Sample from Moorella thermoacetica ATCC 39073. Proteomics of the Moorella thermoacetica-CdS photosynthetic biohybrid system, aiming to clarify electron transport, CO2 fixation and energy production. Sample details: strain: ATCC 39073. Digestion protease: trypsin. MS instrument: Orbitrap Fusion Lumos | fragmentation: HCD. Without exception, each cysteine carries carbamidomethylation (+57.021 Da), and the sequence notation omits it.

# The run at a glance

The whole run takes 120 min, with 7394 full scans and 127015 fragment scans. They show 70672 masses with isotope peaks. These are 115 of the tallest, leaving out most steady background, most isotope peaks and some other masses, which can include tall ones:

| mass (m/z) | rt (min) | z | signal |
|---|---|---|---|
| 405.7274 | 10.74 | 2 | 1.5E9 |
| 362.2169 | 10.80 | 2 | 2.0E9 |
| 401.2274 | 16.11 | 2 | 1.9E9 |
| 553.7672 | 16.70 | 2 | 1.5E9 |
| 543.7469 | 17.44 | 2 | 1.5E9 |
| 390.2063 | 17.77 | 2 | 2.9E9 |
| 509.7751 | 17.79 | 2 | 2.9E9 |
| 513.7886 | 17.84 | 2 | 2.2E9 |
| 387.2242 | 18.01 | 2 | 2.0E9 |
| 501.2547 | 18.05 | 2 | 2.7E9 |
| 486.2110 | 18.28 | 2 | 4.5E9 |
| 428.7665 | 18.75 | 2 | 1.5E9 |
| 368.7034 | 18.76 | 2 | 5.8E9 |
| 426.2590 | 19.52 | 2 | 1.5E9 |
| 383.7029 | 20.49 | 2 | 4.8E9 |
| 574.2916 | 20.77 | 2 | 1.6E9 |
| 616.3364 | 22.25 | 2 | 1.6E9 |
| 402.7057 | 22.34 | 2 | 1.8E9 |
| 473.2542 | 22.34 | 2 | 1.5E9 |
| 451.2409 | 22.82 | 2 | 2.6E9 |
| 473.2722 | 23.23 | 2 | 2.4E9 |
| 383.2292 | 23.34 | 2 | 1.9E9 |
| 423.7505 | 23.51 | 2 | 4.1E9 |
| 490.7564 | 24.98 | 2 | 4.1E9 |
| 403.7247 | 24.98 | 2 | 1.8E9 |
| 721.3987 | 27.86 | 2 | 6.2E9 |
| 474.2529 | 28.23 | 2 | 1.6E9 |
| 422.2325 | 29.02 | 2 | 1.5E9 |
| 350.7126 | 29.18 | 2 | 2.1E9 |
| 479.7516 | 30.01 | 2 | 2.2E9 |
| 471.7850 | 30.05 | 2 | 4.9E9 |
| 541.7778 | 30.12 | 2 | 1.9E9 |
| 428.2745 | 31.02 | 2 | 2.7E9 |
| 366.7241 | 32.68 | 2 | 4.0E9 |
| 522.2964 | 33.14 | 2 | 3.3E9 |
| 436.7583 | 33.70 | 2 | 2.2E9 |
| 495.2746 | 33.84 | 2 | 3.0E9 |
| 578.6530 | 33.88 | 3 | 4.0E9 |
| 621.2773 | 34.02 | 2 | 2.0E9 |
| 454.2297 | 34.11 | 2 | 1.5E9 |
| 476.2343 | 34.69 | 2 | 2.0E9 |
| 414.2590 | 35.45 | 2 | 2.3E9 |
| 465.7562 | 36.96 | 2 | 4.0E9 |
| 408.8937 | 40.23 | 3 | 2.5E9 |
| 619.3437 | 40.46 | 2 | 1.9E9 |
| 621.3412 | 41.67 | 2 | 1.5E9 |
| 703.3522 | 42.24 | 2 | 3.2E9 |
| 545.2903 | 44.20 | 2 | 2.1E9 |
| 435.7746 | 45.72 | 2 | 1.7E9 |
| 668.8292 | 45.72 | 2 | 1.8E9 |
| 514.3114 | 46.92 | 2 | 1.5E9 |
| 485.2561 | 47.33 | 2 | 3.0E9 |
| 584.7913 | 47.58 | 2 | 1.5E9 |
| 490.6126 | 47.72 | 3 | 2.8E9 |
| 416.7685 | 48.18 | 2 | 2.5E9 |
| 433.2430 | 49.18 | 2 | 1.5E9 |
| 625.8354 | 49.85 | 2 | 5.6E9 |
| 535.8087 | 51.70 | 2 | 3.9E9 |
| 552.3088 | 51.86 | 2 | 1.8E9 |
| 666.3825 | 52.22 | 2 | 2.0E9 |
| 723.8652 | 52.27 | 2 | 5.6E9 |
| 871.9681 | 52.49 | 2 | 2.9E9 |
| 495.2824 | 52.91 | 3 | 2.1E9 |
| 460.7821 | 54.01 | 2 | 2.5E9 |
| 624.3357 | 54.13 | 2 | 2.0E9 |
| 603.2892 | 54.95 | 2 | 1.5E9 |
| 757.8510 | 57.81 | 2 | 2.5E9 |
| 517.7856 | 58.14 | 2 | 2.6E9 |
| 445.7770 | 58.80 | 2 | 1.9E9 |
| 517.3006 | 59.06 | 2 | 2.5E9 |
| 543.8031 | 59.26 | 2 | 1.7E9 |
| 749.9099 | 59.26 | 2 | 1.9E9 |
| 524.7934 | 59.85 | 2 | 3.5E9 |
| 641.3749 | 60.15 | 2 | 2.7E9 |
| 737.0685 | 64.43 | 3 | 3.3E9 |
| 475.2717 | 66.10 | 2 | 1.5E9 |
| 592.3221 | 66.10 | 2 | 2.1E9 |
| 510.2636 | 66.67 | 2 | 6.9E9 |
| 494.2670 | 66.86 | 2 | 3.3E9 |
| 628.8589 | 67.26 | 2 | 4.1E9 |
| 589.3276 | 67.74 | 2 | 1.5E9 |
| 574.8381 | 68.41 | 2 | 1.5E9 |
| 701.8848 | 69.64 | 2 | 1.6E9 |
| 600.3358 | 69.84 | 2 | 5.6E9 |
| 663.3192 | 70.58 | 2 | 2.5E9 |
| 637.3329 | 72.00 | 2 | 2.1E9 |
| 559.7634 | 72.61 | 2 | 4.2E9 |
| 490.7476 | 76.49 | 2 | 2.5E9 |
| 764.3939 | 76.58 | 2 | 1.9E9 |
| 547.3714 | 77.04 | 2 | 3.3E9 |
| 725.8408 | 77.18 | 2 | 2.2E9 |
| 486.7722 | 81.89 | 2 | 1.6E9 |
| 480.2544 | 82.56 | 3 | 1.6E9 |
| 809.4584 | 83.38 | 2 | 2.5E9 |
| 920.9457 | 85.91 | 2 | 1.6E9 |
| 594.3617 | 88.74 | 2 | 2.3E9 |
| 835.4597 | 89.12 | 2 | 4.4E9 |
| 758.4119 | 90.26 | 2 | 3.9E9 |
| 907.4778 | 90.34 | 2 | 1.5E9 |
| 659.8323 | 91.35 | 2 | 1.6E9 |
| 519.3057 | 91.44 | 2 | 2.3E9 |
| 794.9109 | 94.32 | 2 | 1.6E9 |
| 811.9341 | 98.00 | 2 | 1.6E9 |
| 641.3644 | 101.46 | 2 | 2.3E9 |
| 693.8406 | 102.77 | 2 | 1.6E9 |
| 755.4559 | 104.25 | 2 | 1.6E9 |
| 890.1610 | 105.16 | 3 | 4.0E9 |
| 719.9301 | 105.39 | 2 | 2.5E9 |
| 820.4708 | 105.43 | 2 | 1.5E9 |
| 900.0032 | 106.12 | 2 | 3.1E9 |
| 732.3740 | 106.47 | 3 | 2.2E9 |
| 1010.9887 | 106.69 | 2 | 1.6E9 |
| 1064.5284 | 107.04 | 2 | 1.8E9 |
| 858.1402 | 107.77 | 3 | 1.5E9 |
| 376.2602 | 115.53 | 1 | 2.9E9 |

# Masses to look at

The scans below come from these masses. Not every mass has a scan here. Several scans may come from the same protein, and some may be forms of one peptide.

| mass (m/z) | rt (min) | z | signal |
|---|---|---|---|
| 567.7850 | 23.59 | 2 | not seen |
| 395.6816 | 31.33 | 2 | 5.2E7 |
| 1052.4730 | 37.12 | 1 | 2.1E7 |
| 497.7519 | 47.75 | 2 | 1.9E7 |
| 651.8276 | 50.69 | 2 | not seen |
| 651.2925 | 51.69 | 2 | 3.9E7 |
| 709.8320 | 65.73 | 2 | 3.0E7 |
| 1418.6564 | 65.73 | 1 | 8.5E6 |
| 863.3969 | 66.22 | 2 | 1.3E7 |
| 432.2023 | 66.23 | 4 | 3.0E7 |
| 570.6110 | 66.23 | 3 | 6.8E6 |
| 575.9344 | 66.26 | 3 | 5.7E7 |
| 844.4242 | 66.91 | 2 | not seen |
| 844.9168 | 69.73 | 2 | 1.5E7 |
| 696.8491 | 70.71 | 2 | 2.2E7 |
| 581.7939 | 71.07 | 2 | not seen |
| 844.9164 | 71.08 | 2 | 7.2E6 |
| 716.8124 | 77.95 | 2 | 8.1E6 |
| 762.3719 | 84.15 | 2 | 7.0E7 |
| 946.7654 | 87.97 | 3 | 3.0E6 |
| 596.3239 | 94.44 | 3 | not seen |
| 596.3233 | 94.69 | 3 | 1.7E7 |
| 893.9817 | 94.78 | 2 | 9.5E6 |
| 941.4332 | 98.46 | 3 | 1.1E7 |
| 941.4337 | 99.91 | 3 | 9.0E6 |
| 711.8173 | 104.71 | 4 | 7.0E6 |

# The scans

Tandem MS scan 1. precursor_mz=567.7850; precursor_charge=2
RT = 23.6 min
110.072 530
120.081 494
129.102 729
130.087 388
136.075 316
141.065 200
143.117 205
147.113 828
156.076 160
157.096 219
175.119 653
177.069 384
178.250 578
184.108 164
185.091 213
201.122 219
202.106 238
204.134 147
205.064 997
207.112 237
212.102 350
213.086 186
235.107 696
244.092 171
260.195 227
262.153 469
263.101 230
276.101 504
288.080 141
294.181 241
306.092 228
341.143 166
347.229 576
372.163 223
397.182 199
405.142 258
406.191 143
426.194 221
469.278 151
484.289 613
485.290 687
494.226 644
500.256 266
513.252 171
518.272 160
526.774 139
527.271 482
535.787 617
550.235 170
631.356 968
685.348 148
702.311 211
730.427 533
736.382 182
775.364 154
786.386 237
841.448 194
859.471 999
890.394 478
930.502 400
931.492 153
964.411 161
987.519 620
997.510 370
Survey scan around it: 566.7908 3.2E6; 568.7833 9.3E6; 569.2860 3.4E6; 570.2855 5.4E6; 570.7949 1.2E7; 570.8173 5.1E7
Fragment ions:
859.471	y7
205.064	b2
631.356	y5
147.113	y1
129.102	y1-H2O
987.519	y9
535.787	prec-CH4SO++
484.289	y4
347.229	y3
730.427	y6
110.072	H immonium
276.101	b3
120.081	F immonium
930.502	y8
130.087	y1-NH3
177.069	a2
212.102	b3-CH4SO
405.142	b4
260.195	y2
201.122	internal-SL
141.065	b2-CH4SO
841.448	y7-H2O
341.143	b4-CH4SO
Candidate peptides: {"M[Oxidation]GAEVFHSLK": 0.99}

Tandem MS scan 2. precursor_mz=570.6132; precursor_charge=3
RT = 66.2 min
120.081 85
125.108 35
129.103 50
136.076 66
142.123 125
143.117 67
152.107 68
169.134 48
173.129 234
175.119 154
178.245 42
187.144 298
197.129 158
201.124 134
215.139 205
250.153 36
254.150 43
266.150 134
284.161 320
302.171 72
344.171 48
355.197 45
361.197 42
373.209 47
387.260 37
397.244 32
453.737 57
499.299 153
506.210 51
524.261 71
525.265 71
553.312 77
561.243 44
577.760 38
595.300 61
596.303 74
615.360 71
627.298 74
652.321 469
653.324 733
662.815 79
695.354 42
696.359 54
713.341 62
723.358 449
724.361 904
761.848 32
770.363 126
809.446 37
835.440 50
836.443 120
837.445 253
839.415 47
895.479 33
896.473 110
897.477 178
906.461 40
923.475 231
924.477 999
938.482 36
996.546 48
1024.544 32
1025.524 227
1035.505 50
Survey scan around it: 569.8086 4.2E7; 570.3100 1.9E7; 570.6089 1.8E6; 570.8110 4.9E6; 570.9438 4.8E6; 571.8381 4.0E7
Fragment ions:
175.119	y1
499.299	y4
770.363	y15++
120.081	F immonium
662.815	y13++
553.312	y5-NH3
596.303	b7-NH3
627.298	y12++
143.117	a2
713.341	y14++
577.760	y11++
250.153	y4++
761.848	y15-NH3++
Candidate peptides: {"GLNTAVGDEGGFAPNLR plus a sodium ion in place of a proton (+21.982 Da), site not determined": 0.40}

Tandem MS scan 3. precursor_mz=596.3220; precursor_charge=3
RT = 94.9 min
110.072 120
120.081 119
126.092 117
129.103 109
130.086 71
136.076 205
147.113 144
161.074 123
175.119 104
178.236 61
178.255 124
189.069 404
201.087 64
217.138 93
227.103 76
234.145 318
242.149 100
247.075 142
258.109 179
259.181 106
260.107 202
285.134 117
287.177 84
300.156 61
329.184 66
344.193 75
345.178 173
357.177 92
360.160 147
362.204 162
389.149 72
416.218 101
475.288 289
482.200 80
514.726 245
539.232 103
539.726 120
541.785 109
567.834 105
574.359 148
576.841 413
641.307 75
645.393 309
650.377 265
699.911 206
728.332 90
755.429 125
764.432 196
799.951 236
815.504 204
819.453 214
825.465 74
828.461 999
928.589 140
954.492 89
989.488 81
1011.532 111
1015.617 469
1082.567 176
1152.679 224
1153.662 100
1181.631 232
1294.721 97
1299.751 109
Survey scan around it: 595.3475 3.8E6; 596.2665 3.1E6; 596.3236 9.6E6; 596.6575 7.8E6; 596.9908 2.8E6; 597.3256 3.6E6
Fragment ions:
828.461	y15++
1015.617	y9
576.841	y10++
189.069	b2
234.145	y2
645.393	y6
475.288	y4
650.377	y11++
799.951	y14++
1152.679	y10
819.453	y15-H2O++
699.911	y12++
815.504	y7
260.107	b3
764.432	y13++
258.109	internal-GAE
345.178	y3-NH3
362.204	y3
574.359	y5
147.113	y1
928.589	y8
755.429	y13-H2O++
161.074	a2
110.072	H immonium
120.081	F immonium
126.092	K(ac)-NH3 immonium
285.134	internal-FH
129.103	y1-H2O
1299.751	y11
567.834	y10-H2O++
242.149	internal-K[Acetyl]A
357.177	internal-GAEV
344.193	y3-H2O
389.149	b4
130.086	y1-NH3
329.184	internal-LQS
201.087	internal-AE
300.156	internal-AEV
Candidate peptides: {"MGAEVFHSLK[Acetyl]AVLQSK": 0.90}

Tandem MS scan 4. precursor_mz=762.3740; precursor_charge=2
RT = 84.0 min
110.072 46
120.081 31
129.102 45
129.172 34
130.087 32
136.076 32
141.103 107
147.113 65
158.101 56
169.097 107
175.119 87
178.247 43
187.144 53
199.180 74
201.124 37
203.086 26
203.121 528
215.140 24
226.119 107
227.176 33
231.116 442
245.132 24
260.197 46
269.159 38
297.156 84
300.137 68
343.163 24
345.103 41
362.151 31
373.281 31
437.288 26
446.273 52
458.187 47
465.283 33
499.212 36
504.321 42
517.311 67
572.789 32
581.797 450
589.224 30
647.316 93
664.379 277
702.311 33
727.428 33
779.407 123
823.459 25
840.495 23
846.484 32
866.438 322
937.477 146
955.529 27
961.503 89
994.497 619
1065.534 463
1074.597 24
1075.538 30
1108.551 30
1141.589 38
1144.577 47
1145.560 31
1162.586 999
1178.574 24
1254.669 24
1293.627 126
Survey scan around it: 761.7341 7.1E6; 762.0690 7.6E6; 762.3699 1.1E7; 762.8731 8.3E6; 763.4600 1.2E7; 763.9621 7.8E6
Fragment ions:
1162.586	y12
994.497	y10
203.121	a2
1065.534	y11
581.797	y12++
231.116	b2
866.438	y8
664.379	y6
937.477	y9
1293.627	y13
779.407	y7
226.119	internal-PAG
141.103	internal-PA-CO
169.097	internal-PA
647.316	y13++
175.119	y1
297.156	internal-PAGA
300.137	internal-MPA
517.311	y5
446.273	y4
1144.577	y12-H2O
499.212	internal-PAGASD
572.789	y12-H2O++
1145.560	y12-NH3
120.081	F immonium
Candidate peptides: {"MVMPAGASDFASALR": 0.99}

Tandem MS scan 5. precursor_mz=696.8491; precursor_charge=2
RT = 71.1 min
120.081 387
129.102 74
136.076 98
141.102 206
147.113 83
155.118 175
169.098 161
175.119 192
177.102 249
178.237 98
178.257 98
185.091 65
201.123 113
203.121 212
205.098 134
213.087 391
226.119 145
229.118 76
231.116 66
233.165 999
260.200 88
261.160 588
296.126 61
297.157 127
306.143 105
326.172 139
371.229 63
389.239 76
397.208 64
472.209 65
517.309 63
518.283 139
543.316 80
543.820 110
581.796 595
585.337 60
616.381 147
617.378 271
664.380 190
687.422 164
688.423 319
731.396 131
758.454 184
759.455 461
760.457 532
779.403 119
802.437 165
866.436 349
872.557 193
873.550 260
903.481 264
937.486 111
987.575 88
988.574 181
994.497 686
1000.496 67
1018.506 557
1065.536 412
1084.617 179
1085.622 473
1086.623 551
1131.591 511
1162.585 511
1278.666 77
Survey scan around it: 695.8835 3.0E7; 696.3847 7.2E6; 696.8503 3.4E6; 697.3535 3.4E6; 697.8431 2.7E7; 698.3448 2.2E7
Compared with scan 4, this peptide measures about 131.05 Da lighter. Recurring here: scan 4's y5, y6, y7, y8, y10, y11, y12 and y12++.
Fragment ions:
994.497	y10
581.796	y12++
1162.585	y12
1065.536	y11
120.081	F immonium
866.436	y8
203.121	a2
175.119	y1
664.380	y6
226.119	internal-PAG
297.157	internal-PAGA
779.403	y7
306.143	internal-FAS
231.116	b2
517.309	y5
Candidate peptides: {"VMPAGASDFASALR": 0.99}

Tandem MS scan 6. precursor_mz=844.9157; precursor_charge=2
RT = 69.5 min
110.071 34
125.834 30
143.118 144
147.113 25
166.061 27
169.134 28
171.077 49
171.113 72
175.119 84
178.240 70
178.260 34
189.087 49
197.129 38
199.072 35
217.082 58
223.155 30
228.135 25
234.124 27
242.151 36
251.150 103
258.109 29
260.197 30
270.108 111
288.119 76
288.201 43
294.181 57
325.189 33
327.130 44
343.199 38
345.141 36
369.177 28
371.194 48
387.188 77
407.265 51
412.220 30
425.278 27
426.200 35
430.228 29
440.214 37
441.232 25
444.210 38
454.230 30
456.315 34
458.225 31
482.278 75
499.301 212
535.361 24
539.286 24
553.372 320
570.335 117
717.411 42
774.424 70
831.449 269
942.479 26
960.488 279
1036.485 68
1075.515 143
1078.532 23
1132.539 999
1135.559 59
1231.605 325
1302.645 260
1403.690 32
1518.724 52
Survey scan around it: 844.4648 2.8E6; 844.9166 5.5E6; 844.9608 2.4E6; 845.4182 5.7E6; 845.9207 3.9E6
Fragment ions:
1132.539	y11
1231.605	y12
960.488	y9
831.449	y8
1302.645	y13
499.301	y4
143.118	a2
1075.515	y10
570.335	y5
270.108	internal-N[Deamidated]TA-H2O
175.119	y1
387.188	b4
288.119	internal-N[Deamidated]TA
482.278	y4-NH3
171.113	b2
774.424	y7
217.082	internal-N[Deamidated]T
1518.724	y15
189.087	internal-N[Deamidated]T-CO
288.201	y2
717.411	y6
440.214	b5-H2O
199.072	internal-N[Deamidated]T-H2O
325.189	internal-PNL
1403.690	y14
458.225	b5
430.228	a5
369.177	b4-H2O
942.479	y9-H2O
228.135	internal-NL
539.286	b6-H2O
Candidate peptides: {"GLN[Deamidated]TAVGDEGGFAPNLR": 0.99}

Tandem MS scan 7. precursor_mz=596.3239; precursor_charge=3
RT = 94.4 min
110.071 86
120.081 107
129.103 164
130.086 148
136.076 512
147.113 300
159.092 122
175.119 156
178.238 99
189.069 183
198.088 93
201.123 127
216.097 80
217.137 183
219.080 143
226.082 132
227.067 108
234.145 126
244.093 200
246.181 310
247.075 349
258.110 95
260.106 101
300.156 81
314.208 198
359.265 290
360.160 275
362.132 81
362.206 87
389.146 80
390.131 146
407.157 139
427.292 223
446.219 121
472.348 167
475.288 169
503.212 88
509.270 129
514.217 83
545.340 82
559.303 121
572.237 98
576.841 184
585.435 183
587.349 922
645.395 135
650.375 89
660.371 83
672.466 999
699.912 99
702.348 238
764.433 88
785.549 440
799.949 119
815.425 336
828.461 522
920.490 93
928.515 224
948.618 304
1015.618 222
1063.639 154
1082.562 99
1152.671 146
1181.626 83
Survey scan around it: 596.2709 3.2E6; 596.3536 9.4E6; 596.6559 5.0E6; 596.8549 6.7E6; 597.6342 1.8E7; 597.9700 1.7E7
The same precursor as scan 3 and at about the same time. Shared peaks include that scan's y9, y10, y10++, y11++, y12++, y13++, y14++ and y15++.
Fragment ions:
828.461	y15++
147.113	y1
1015.618	y9
576.841	y10++
189.069	b2
475.288	y4
129.103	y1-H2O
130.086	y1-NH3
1152.671	y10
645.395	y6
234.145	y2
799.949	y14++
120.081	F immonium
260.106	b3
699.912	y12++
258.110	internal-GAE
650.375	y11++
764.433	y13++
362.206	y3
110.071	H immonium
300.156	internal-AEV
389.146	b4
Candidate peptides: {"MGAEVFHSLK[Acetyl]AVLQSK": 0.85}

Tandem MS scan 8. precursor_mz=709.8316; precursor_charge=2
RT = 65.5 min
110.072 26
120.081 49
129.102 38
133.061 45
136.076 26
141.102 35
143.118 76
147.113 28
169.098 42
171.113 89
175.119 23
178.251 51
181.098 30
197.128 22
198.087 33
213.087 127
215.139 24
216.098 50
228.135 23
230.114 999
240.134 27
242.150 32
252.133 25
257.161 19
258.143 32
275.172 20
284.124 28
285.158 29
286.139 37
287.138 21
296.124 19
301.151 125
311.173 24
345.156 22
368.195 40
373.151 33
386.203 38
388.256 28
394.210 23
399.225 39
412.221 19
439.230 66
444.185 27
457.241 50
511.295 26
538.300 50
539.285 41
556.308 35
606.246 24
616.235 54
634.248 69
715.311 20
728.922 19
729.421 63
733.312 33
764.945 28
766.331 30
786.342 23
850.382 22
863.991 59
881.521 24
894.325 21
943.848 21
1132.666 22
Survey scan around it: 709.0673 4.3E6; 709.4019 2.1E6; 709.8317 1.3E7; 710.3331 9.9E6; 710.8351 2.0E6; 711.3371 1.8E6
Fragment ions:
230.114	y2
213.087	y2-NH3
301.151	y3
171.113	b2
143.118	a2
439.230	b5-H2O
538.300	b6-H2O
457.241	b5
216.098	internal-NT
120.081	F immonium
133.061	y1
169.098	internal-AP
539.285	b6-NH3
368.195	b4-H2O
386.203	b4
141.102	internal-AP-CO
556.308	b6
198.087	internal-NT-H2O
285.158	b3
284.124	y3-NH3
228.135	internal-LN
287.138	internal-NTA
257.161	a3
Candidate peptides: {"GLNTAVGDEGGFAPN": 0.99}

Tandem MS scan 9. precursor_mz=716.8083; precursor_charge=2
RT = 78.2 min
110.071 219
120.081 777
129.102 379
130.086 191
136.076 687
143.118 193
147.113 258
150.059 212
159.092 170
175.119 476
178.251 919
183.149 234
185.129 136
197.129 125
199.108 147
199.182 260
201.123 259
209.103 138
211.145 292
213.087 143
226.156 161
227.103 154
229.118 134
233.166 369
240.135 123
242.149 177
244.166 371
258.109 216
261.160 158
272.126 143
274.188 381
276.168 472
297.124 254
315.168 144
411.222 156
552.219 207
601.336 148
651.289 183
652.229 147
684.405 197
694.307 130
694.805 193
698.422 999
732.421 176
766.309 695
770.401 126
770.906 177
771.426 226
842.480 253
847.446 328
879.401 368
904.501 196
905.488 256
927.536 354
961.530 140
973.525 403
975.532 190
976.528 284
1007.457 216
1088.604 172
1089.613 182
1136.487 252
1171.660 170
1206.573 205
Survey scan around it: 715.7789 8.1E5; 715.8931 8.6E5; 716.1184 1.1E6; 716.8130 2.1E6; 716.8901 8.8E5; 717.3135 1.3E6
Fragment ions:
120.081	F immonium
766.309	b7
879.401	b8
297.124	y2
1136.487	b10
110.071	H immonium
1007.457	b9
150.059	y1
552.219	b5
651.289	b6
209.103	b2
Candidate peptides: {"HADNNVDIQEFM": 0.99}

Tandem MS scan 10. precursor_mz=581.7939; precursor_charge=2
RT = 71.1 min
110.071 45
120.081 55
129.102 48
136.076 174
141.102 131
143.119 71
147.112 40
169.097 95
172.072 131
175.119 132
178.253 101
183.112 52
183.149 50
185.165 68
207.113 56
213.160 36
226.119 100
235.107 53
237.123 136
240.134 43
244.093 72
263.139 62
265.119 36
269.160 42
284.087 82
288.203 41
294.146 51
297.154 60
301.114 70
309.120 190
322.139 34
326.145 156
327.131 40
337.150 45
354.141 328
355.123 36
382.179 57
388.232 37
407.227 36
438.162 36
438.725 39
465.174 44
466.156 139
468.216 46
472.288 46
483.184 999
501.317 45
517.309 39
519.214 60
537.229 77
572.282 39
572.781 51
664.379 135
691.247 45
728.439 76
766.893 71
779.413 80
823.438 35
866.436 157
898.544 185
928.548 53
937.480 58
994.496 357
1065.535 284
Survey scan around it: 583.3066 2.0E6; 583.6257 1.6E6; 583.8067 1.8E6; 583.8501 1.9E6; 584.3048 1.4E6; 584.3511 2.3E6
Compared with scan 5, this peptide measures about 230.11 Da lighter. Shared peaks include that scan's y1, y5, y6, y7, y8, y10 and y11.
Fragment ions:
994.496	y10
1065.535	y11
866.436	y8
664.379	y6
175.119	y1
141.102	a2
226.119	b3
169.097	b2
779.413	y7
297.154	b4
937.480	y9
120.081	F immonium
269.160	a4
288.203	y2
517.309	y5
Candidate peptides: {"PAGASDFASALR": 0.99}

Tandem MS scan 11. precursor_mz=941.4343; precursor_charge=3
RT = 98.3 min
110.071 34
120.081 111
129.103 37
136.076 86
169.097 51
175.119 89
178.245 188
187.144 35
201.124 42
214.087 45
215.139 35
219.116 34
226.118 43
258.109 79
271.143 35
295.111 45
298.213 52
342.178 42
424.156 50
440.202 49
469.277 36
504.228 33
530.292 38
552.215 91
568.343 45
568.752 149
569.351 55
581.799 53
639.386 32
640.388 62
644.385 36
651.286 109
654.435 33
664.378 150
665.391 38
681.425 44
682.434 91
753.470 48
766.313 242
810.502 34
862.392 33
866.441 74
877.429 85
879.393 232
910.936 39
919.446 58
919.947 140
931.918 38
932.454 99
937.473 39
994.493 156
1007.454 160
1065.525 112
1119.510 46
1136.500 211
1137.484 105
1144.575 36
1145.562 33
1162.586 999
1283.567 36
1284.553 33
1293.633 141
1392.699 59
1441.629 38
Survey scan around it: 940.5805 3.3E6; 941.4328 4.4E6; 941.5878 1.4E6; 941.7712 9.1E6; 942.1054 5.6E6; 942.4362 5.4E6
Against scan 4, this peptide measures about 1298.55 Da heavier. Recurring here: scan 4's y6, y8, y9, y10, y11, y12, y12++ and y13.
Fragment ions:
1162.586	y12
766.313	b7
879.393	b8
1136.500	b10
1007.454	b9
994.493	y10
664.378	y6
568.752	b10++
1293.633	y13
1065.525	y11
120.081	F immonium
651.286	b6
552.215	b5
175.119	y1
258.109	internal-QE
866.441	y8
1392.699	y14
581.799	y12++
169.097	internal-PA
424.156	internal-EFM[Oxidation]
440.202	b8++
295.111	internal-FM[Oxidation]
226.118	internal-PAG
937.473	y9
1144.575	y12-H2O
1283.567	b11
110.071	H immonium
504.228	b9++
1145.562	y12-NH3
Candidate peptides: {"HADNNVDIQEFM[Oxidation]VMPAGASDFASALR": 0.99}

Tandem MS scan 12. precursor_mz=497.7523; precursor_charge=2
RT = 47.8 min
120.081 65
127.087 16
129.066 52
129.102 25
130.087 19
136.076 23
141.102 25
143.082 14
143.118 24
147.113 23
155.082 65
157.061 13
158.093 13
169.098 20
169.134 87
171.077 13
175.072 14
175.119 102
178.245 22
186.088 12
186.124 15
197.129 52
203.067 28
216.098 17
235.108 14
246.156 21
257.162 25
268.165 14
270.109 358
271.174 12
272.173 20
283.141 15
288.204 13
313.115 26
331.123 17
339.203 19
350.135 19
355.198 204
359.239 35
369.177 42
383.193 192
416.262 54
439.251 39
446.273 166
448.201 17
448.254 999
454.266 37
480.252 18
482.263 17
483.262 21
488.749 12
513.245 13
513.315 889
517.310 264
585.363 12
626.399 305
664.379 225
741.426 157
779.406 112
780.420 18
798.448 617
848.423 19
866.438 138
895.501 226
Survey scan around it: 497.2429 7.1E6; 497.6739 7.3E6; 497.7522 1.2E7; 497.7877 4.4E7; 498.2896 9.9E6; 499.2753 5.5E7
Compared with scan 10, the neutral mass is about 168.08 Da lighter. The peaks in common include that scan's y1, y2, y5, y6, y7 and y8. Moved by the same mass: that scan's b4 to 129.066 (b2 here).
Fragment ions:
517.310	y5
664.379	y6
446.273	y4
866.438	y8
779.406	y7
175.119	y1
120.081	F immonium
129.066	b2
359.239	y3
313.115	b4-H2O
848.423	y8-H2O
350.135	internal-SDF
331.123	b4
216.098	b3
288.204	y2
158.093	y1-NH3
488.749	prec-H2O++
271.174	y2-NH3
Candidate peptides: {"GASDFASALR": 0.99}

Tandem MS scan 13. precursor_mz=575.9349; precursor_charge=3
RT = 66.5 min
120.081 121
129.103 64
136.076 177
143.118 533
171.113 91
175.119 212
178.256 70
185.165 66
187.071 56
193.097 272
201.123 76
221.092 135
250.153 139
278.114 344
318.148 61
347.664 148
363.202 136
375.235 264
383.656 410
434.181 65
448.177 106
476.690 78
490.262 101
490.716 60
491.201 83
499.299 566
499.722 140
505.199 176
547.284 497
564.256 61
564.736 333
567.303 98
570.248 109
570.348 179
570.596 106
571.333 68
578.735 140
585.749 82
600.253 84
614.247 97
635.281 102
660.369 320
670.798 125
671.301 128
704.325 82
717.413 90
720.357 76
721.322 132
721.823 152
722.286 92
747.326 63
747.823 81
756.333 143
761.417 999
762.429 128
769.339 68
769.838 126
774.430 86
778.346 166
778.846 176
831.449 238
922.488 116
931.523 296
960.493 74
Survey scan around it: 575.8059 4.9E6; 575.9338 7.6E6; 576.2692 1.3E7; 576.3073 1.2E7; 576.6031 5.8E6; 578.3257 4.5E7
Relative to scan 6, this peptide measures about 36.97 Da heavier. The peaks in common include that scan's b2, y1, y4, y6, y7, y8 and y9.
Fragment ions:
499.299	y4
143.118	a2
831.449	y8
175.119	y1
778.846	y15++ isotope
778.346	y15++
721.823	y14++ isotope
250.153	y4++
721.322	y14++
671.301	y13++ isotope
769.838	y15-NH3++
670.798	y13++
120.081	F immonium
635.281	y12++
171.113	b2
717.413	y6
774.430	y7
585.749	y11++
960.493	y9
769.339	y15-H2O++
Candidate peptides: {"GLNTAVGDEGGFAPNLR with a calcium ion in place of two protons (+37.947 Da) (unlocalised)": 0.90}

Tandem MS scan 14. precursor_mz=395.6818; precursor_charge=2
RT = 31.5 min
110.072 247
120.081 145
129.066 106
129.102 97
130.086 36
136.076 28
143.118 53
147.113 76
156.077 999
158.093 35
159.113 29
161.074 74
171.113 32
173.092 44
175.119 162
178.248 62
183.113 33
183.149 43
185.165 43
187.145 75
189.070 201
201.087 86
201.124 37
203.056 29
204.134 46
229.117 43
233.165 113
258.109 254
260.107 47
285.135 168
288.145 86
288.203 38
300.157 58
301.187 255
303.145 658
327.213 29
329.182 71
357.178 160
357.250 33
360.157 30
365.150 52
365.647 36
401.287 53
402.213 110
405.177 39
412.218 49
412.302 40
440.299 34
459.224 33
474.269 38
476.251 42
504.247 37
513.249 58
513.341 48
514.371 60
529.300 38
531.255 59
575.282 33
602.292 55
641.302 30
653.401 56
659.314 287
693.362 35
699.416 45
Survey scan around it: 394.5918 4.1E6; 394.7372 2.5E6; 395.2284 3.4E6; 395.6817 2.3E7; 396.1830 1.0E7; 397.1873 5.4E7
Fragment ions:
156.077	y1
303.145	y2
659.314	y6
258.109	internal-GAE
110.072	H immonium
189.070	b2
285.135	y2-H2O
357.178	internal-GAEV
120.081	F immonium
402.213	y3
129.066	internal-GA
201.087	internal-AE
161.074	a2
531.255	y4
513.249	y4-H2O
300.157	internal-AEV
602.292	y5
260.107	b3
173.092	internal-AE-CO
229.117	internal-EV
201.124	internal-EV-CO
641.302	y6-H2O
Candidate peptides: {"MGAEVFH": 0.99}

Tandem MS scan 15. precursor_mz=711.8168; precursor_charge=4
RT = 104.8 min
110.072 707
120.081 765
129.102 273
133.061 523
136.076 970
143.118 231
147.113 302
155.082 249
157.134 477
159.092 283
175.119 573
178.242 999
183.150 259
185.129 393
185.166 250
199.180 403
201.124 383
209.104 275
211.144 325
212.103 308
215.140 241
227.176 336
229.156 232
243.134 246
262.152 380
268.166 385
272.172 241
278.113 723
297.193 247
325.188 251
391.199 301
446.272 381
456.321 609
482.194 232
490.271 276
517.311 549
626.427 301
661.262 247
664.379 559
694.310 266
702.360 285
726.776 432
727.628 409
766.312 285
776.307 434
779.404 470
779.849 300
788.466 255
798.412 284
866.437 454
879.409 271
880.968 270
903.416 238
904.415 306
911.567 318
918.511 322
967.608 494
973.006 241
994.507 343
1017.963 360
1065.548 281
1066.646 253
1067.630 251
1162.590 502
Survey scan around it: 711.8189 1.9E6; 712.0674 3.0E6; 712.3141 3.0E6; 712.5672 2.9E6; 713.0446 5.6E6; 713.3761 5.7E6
Against scan 11, this peptide measures about 21.96 Da heavier. Recurring here: that scan's b7, y1, y6, y8, y10, y11 and y12.
Fragment ions:
120.081	F immonium
110.072	H immonium
175.119	y1
664.379	y6
517.311	y5
1162.590	y12
779.404	y7
866.437	y8
776.307	b13++
726.776	b12++
446.272	y4
994.507	y10
766.312	b7
1065.548	y11
209.104	b2
661.262	b11++
Candidate peptides: {"HADNNVDIQEFMVMPAGASDFASALR plus a calcium ion in place of two protons (+37.947 Da), site not determined": 0.90}

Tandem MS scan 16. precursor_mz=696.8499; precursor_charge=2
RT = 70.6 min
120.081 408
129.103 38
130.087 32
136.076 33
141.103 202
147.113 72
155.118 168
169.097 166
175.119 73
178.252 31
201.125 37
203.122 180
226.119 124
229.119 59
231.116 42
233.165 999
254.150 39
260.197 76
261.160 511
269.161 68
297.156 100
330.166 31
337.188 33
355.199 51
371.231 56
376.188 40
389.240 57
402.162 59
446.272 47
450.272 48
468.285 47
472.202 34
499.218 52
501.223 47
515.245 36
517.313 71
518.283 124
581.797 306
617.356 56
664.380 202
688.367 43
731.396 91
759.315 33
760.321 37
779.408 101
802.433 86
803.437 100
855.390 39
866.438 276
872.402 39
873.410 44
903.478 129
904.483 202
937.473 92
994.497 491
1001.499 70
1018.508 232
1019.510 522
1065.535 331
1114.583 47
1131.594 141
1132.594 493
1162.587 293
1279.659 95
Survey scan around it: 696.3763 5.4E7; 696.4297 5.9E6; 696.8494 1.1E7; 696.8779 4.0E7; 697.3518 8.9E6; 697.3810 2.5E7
Same precursor as scan 5. The peaks in common include that scan's y5, y6, y7, y8, y10, y11, y12 and y12++.
Fragment ions:
994.497	y10
120.081	F immonium
1065.535	y11
581.797	y12++
1162.587	y12
866.438	y8
664.380	y6
203.122	a2
226.119	internal-PAG
779.408	y7
297.156	internal-PAGA
937.473	y9
175.119	y1
517.313	y5
499.218	internal-PAGASD
446.272	y4
231.116	b2
Candidate peptides: {"VMPAGASDFASALR": 0.99}

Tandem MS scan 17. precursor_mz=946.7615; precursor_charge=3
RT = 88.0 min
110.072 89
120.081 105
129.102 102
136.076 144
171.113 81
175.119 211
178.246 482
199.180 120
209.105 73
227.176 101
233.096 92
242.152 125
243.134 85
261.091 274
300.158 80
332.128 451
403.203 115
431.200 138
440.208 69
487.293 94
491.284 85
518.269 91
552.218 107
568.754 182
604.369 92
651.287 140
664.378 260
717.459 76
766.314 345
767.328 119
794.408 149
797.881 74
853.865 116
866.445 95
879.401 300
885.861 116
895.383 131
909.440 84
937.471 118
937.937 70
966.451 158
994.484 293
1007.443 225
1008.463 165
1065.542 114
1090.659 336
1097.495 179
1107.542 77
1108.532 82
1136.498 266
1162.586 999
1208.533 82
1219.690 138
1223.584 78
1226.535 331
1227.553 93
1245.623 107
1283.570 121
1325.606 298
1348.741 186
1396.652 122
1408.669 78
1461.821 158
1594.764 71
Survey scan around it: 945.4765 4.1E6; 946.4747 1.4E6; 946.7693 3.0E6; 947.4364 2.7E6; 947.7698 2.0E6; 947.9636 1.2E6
Compared with scan 11, this peptide measures about 15.98 Da heavier. The peaks in common include scan 11's b11, y1, y6, y8, y9, y10, y11 and y12. Moved by the same mass: scan 11's y14 to 1408.669.
Fragment ions:
1162.586	y12
766.314	b7
879.401	b8
994.484	y10
1136.498	b10
664.378	y6
1007.443	b9
175.119	y1
568.754	b10++
651.287	b6
431.200	b8-H2O++
242.152	internal-IQ
1283.570	b11
937.471	y9
1065.542	y11
1245.623	y13-CH4SO
552.218	b5
120.081	F immonium
866.445	y8
110.072	H immonium
1408.669	y14
209.105	b2
440.208	b8++
Candidate peptides: {"HADNNVDIQEFM[Oxidation]VM[Oxidation]PAGASDFASALR": 0.90}

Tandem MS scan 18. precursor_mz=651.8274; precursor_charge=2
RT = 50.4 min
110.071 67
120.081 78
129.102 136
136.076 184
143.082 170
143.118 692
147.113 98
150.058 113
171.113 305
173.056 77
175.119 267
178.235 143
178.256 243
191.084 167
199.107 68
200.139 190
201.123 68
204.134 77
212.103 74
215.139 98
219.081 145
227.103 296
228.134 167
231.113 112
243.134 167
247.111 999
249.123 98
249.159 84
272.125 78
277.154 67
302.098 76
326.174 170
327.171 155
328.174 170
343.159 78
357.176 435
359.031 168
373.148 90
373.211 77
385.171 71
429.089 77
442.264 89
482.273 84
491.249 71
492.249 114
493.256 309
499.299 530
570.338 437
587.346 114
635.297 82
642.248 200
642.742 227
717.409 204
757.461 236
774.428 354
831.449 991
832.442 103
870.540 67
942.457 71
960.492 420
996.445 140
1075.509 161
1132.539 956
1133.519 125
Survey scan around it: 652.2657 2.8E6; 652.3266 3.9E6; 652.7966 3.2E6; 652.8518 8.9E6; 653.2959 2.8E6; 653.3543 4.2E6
Compared with scan 6, this peptide measures about 386.18 Da lighter. Shared peaks include that scan's y4, y5, y6, y7, y8, y9, y10 and y11.
Fragment ions:
831.449	y8
1132.539	y11
143.118	a2
499.299	y4
570.338	y5
960.492	y9
774.428	y7
171.113	b2
175.119	y1
717.409	y6
200.139	a3
228.134	b3
1075.509	y10
482.273	y4-NH3
272.125	internal-VGD
343.159	b4
120.081	F immonium
173.056	internal-GD
302.098	internal-GDE
212.103	internal-PN
Candidate peptides: {"AVGDEGGFAPNLR": 0.99}

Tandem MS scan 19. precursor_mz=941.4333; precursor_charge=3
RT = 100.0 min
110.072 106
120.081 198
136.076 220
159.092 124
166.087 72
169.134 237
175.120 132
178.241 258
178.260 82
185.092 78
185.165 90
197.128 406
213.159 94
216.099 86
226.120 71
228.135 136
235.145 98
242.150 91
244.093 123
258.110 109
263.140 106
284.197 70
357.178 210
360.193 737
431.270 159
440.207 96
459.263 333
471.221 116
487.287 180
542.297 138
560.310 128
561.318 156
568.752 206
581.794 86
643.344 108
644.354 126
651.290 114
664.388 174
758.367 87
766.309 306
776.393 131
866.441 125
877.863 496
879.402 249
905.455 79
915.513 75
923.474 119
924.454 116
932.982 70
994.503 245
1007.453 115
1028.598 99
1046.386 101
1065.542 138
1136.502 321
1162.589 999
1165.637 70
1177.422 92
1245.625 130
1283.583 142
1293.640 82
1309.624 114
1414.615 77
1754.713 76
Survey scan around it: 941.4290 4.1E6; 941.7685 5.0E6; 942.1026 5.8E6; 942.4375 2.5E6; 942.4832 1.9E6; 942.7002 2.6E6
Same precursor as scan 11, but 2 min later. A modification may sit on another residue here, which would move the fragments between the two sites. The peaks in common include scan 11's b11, y1, y6, y8, y10, y11, y12 and y12++.
Fragment ions:
1162.589	y12
1136.502	b10
766.309	b7
879.402	b8
994.503	y10
357.178	internal-DIQ
568.752	b10++
120.081	F immonium
664.388	y6
1283.583	b11
1065.542	y11
175.120	y1
1245.625	y13-CH4SO
866.441	y8
1007.453	b9
1309.624	y13
651.290	b6
110.072	H immonium
440.207	b8++
581.794	y12++
216.099	internal-GAS
1414.615	b12
226.120	internal-PAG
Candidate peptides: {"HADNNVDIQEFMVM[Oxidation]PAGASDFASALR": 0.95}

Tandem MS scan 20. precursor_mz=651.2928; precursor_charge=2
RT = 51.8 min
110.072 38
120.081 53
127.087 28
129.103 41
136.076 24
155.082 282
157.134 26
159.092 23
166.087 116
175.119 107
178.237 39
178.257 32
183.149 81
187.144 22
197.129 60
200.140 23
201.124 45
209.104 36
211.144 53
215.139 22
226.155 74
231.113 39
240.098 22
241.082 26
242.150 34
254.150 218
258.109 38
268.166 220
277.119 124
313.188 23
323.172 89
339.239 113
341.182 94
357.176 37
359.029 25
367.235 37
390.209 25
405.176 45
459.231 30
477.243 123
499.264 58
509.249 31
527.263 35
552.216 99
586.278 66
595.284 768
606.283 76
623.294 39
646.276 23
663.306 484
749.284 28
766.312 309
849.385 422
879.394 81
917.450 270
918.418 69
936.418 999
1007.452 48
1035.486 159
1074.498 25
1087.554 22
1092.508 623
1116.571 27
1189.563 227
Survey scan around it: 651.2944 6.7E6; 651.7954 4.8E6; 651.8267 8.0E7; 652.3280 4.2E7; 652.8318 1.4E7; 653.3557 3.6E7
Compared with scan 9, the neutral mass is about 131.03 Da lighter. Recurring here: scan 9's b2, b5, b7, b8 and b9.
Fragment ions:
766.312	b7
277.119	y2-H2O
166.087	y1
552.216	b5
879.394	b8
120.081	F immonium
1007.452	b9
405.176	y3-H2O
110.072	H immonium
209.104	b2
749.284	b7-NH3
Candidate peptides: {"HADNNVDIQEF": 0.90}

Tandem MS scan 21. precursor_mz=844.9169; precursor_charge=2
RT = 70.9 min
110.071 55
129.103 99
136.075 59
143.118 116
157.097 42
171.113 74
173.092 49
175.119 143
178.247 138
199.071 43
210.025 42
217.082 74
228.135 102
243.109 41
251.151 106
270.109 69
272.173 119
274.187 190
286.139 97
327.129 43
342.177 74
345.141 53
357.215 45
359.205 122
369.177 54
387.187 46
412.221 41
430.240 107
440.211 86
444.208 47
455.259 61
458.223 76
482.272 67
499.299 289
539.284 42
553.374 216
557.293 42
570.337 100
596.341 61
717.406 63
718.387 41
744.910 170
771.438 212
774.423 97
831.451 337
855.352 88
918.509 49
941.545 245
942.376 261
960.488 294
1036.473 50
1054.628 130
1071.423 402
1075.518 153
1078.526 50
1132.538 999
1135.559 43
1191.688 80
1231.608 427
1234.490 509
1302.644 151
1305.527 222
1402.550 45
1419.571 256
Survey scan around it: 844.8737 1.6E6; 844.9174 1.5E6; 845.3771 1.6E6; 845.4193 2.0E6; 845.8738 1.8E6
The same precursor as scan 6. Shared peaks include that scan's y6, y7, y8, y9, y10, y11, y12 and y13.
Fragment ions:
1132.538	y11
1231.608	y12
831.451	y8
960.488	y9
499.299	y4
1075.518	y10
1302.644	y13
175.119	y1
143.118	a2
228.135	internal-NL
570.337	y5
129.103	internal-VG-CO
774.423	y7
286.139	b3
440.211	b5-H2O
458.223	b5
217.082	internal-N[Deamidated]T
171.113	b2
482.272	y4-NH3
717.406	y6
369.177	b4-H2O
173.092	internal-TA
387.187	b4
199.071	internal-N[Deamidated]T-H2O
157.097	internal-VG
557.293	b6
539.284	b6-H2O
Candidate peptides: {"GLN[Deamidated]TAVGDEGGFAPNLR": 0.99}

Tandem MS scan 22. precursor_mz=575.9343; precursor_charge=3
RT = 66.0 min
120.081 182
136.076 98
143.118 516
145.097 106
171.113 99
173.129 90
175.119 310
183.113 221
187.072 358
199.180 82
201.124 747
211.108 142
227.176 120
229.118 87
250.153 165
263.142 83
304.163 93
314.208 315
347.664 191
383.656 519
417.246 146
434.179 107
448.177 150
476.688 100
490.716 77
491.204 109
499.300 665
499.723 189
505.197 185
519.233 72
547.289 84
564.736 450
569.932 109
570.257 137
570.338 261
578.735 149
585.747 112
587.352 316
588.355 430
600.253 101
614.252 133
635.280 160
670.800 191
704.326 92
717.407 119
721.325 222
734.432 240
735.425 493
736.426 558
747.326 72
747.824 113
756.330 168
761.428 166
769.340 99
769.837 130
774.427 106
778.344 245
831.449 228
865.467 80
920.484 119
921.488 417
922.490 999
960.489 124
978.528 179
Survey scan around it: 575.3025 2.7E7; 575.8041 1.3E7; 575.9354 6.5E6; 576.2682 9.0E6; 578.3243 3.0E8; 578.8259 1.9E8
The same precursor as scan 13 and at about the same time. Recurring here: that scan's y7, y8, y9, y11++, y12++, y13++, y14++ and y15++.
Fragment ions:
499.300	y4
143.118	a2
175.119	y1
570.338	y5
778.344	y15++
831.449	y8
721.325	y14++
670.800	y13++
120.081	F immonium
250.153	y4++
635.280	y12++
570.257	prec-NH3+++
769.837	y15-NH3++
960.489	y9
717.407	y6
585.747	y11++
569.932	prec-H2O+++
774.427	y7
171.113	b2
769.340	y15-H2O++
519.233	y15+++
Candidate peptides: {"GLNTAVGDEGGFAPNLR + a calcium ion in place of two protons (+37.947 Da) (site open)": 0.90}

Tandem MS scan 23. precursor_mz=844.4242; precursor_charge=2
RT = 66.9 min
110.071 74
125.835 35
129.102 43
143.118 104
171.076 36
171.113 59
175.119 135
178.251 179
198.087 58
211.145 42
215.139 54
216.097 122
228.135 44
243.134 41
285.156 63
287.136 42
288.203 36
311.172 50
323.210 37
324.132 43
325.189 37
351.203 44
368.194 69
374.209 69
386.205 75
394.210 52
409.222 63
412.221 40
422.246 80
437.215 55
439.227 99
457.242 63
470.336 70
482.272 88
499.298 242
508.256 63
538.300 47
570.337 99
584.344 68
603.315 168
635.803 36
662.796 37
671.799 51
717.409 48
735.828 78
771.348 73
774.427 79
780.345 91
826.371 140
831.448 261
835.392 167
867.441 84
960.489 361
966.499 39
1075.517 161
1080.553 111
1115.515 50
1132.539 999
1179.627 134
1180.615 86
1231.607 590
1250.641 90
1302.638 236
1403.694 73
Compared with scan 6, this peptide measures about 0.98 Da lighter. Recurring here: that scan's y7, y8, y9, y10, y11, y12, y13 and y14. Moved by the same mass: that scan's b4 to 386.205, b5 to 457.242.
Fragment ions:
1132.539	y11
1231.607	y12
960.489	y9
831.448	y8
499.298	y4
1302.638	y13
1075.517	y10
175.119	y1
216.097	internal-NT
143.118	a2
439.227	b5-H2O
570.337	y5
482.272	y4-NH3
774.427	y7
386.205	b4
1403.694	y14
368.194	b4-H2O
285.156	b3
457.242	b5
171.113	b2
198.087	internal-NT-H2O
1115.515	y11-NH3
717.409	y6
538.300	b6-H2O
228.135	internal-LN
287.136	internal-NTA
325.189	internal-PNL
288.203	y2
Candidate peptides: {"GLNTAVGDEGGFAPNLR": 0.99}

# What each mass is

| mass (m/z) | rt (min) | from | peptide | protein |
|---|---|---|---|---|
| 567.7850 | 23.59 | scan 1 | M[Oxidation]GAEVFHSLK | eno |
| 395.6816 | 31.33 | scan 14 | MGAEVFH | eno |
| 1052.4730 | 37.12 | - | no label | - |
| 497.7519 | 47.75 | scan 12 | GASDFASALR | eno |
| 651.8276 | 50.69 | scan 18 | AVGDEGGFAPNLR | eno |
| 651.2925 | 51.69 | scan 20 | HADNNVDIQEF | eno |
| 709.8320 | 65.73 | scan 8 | GLNTAVGDEGGFAPN | eno |
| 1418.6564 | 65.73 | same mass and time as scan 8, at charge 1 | GLNTAVGDEGGFAPN | eno |
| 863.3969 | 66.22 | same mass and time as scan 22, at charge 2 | GLNTAVGDEGGFAPNLR plus a calcium ion in place of two protons (+37.947 Da), site not determined | eno |
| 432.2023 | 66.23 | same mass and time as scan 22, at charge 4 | GLNTAVGDEGGFAPNLR with a calcium ion in place of two protons (+37.947 Da); the site is not settled | eno |
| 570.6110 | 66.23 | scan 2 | GLNTAVGDEGGFAPNLR with a sodium ion in place of a proton (+21.982 Da); the site is not settled (only a guess) | eno, if the peptide is right |
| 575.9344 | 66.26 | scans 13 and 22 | GLNTAVGDEGGFAPNLR with a calcium ion in place of two protons (+37.947 Da) (unlocalised) | eno |
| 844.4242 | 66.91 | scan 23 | GLNTAVGDEGGFAPNLR | eno |
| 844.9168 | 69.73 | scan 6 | GLN[Deamidated]TAVGDEGGFAPNLR | eno |
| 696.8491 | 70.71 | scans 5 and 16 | VMPAGASDFASALR | eno |
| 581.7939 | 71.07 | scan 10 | PAGASDFASALR | eno |
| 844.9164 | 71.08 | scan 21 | GLN[Deamidated]TAVGDEGGFAPNLR | eno |
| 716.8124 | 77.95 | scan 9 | HADNNVDIQEFM | eno |
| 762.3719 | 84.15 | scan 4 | MVMPAGASDFASALR | eno |
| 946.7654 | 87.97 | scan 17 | HADNNVDIQEFM[Oxidation]VM[Oxidation]PAGASDFASALR | eno |
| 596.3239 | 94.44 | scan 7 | MGAEVFHSLK[Acetyl]AVLQSK | eno |
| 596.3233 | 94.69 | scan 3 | MGAEVFHSLK[Acetyl]AVLQSK | eno |
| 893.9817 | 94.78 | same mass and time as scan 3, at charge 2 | MGAEVFHSLK[Acetyl]AVLQSK | eno |
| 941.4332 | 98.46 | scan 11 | HADNNVDIQEFM[Oxidation]VMPAGASDFASALR | eno |
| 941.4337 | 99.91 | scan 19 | HADNNVDIQEFMVM[Oxidation]PAGASDFASALR | eno |
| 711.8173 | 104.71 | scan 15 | HADNNVDIQEFMVMPAGASDFASALR, carrying a calcium ion in place of two protons (+37.947 Da) at an undetermined site | eno |

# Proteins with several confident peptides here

- Scans 1, 3, 4, 5, 6, 7, 8, 9, 10, 11, 12, 13, 14, 15, 16, 17, 18, 19, 20, 21, 22 and 23: 13 peptides of Enolase (eno, Q2RLT8). These scans cover residues 155-213 of its 428 residues. Scan 2 may belong here too.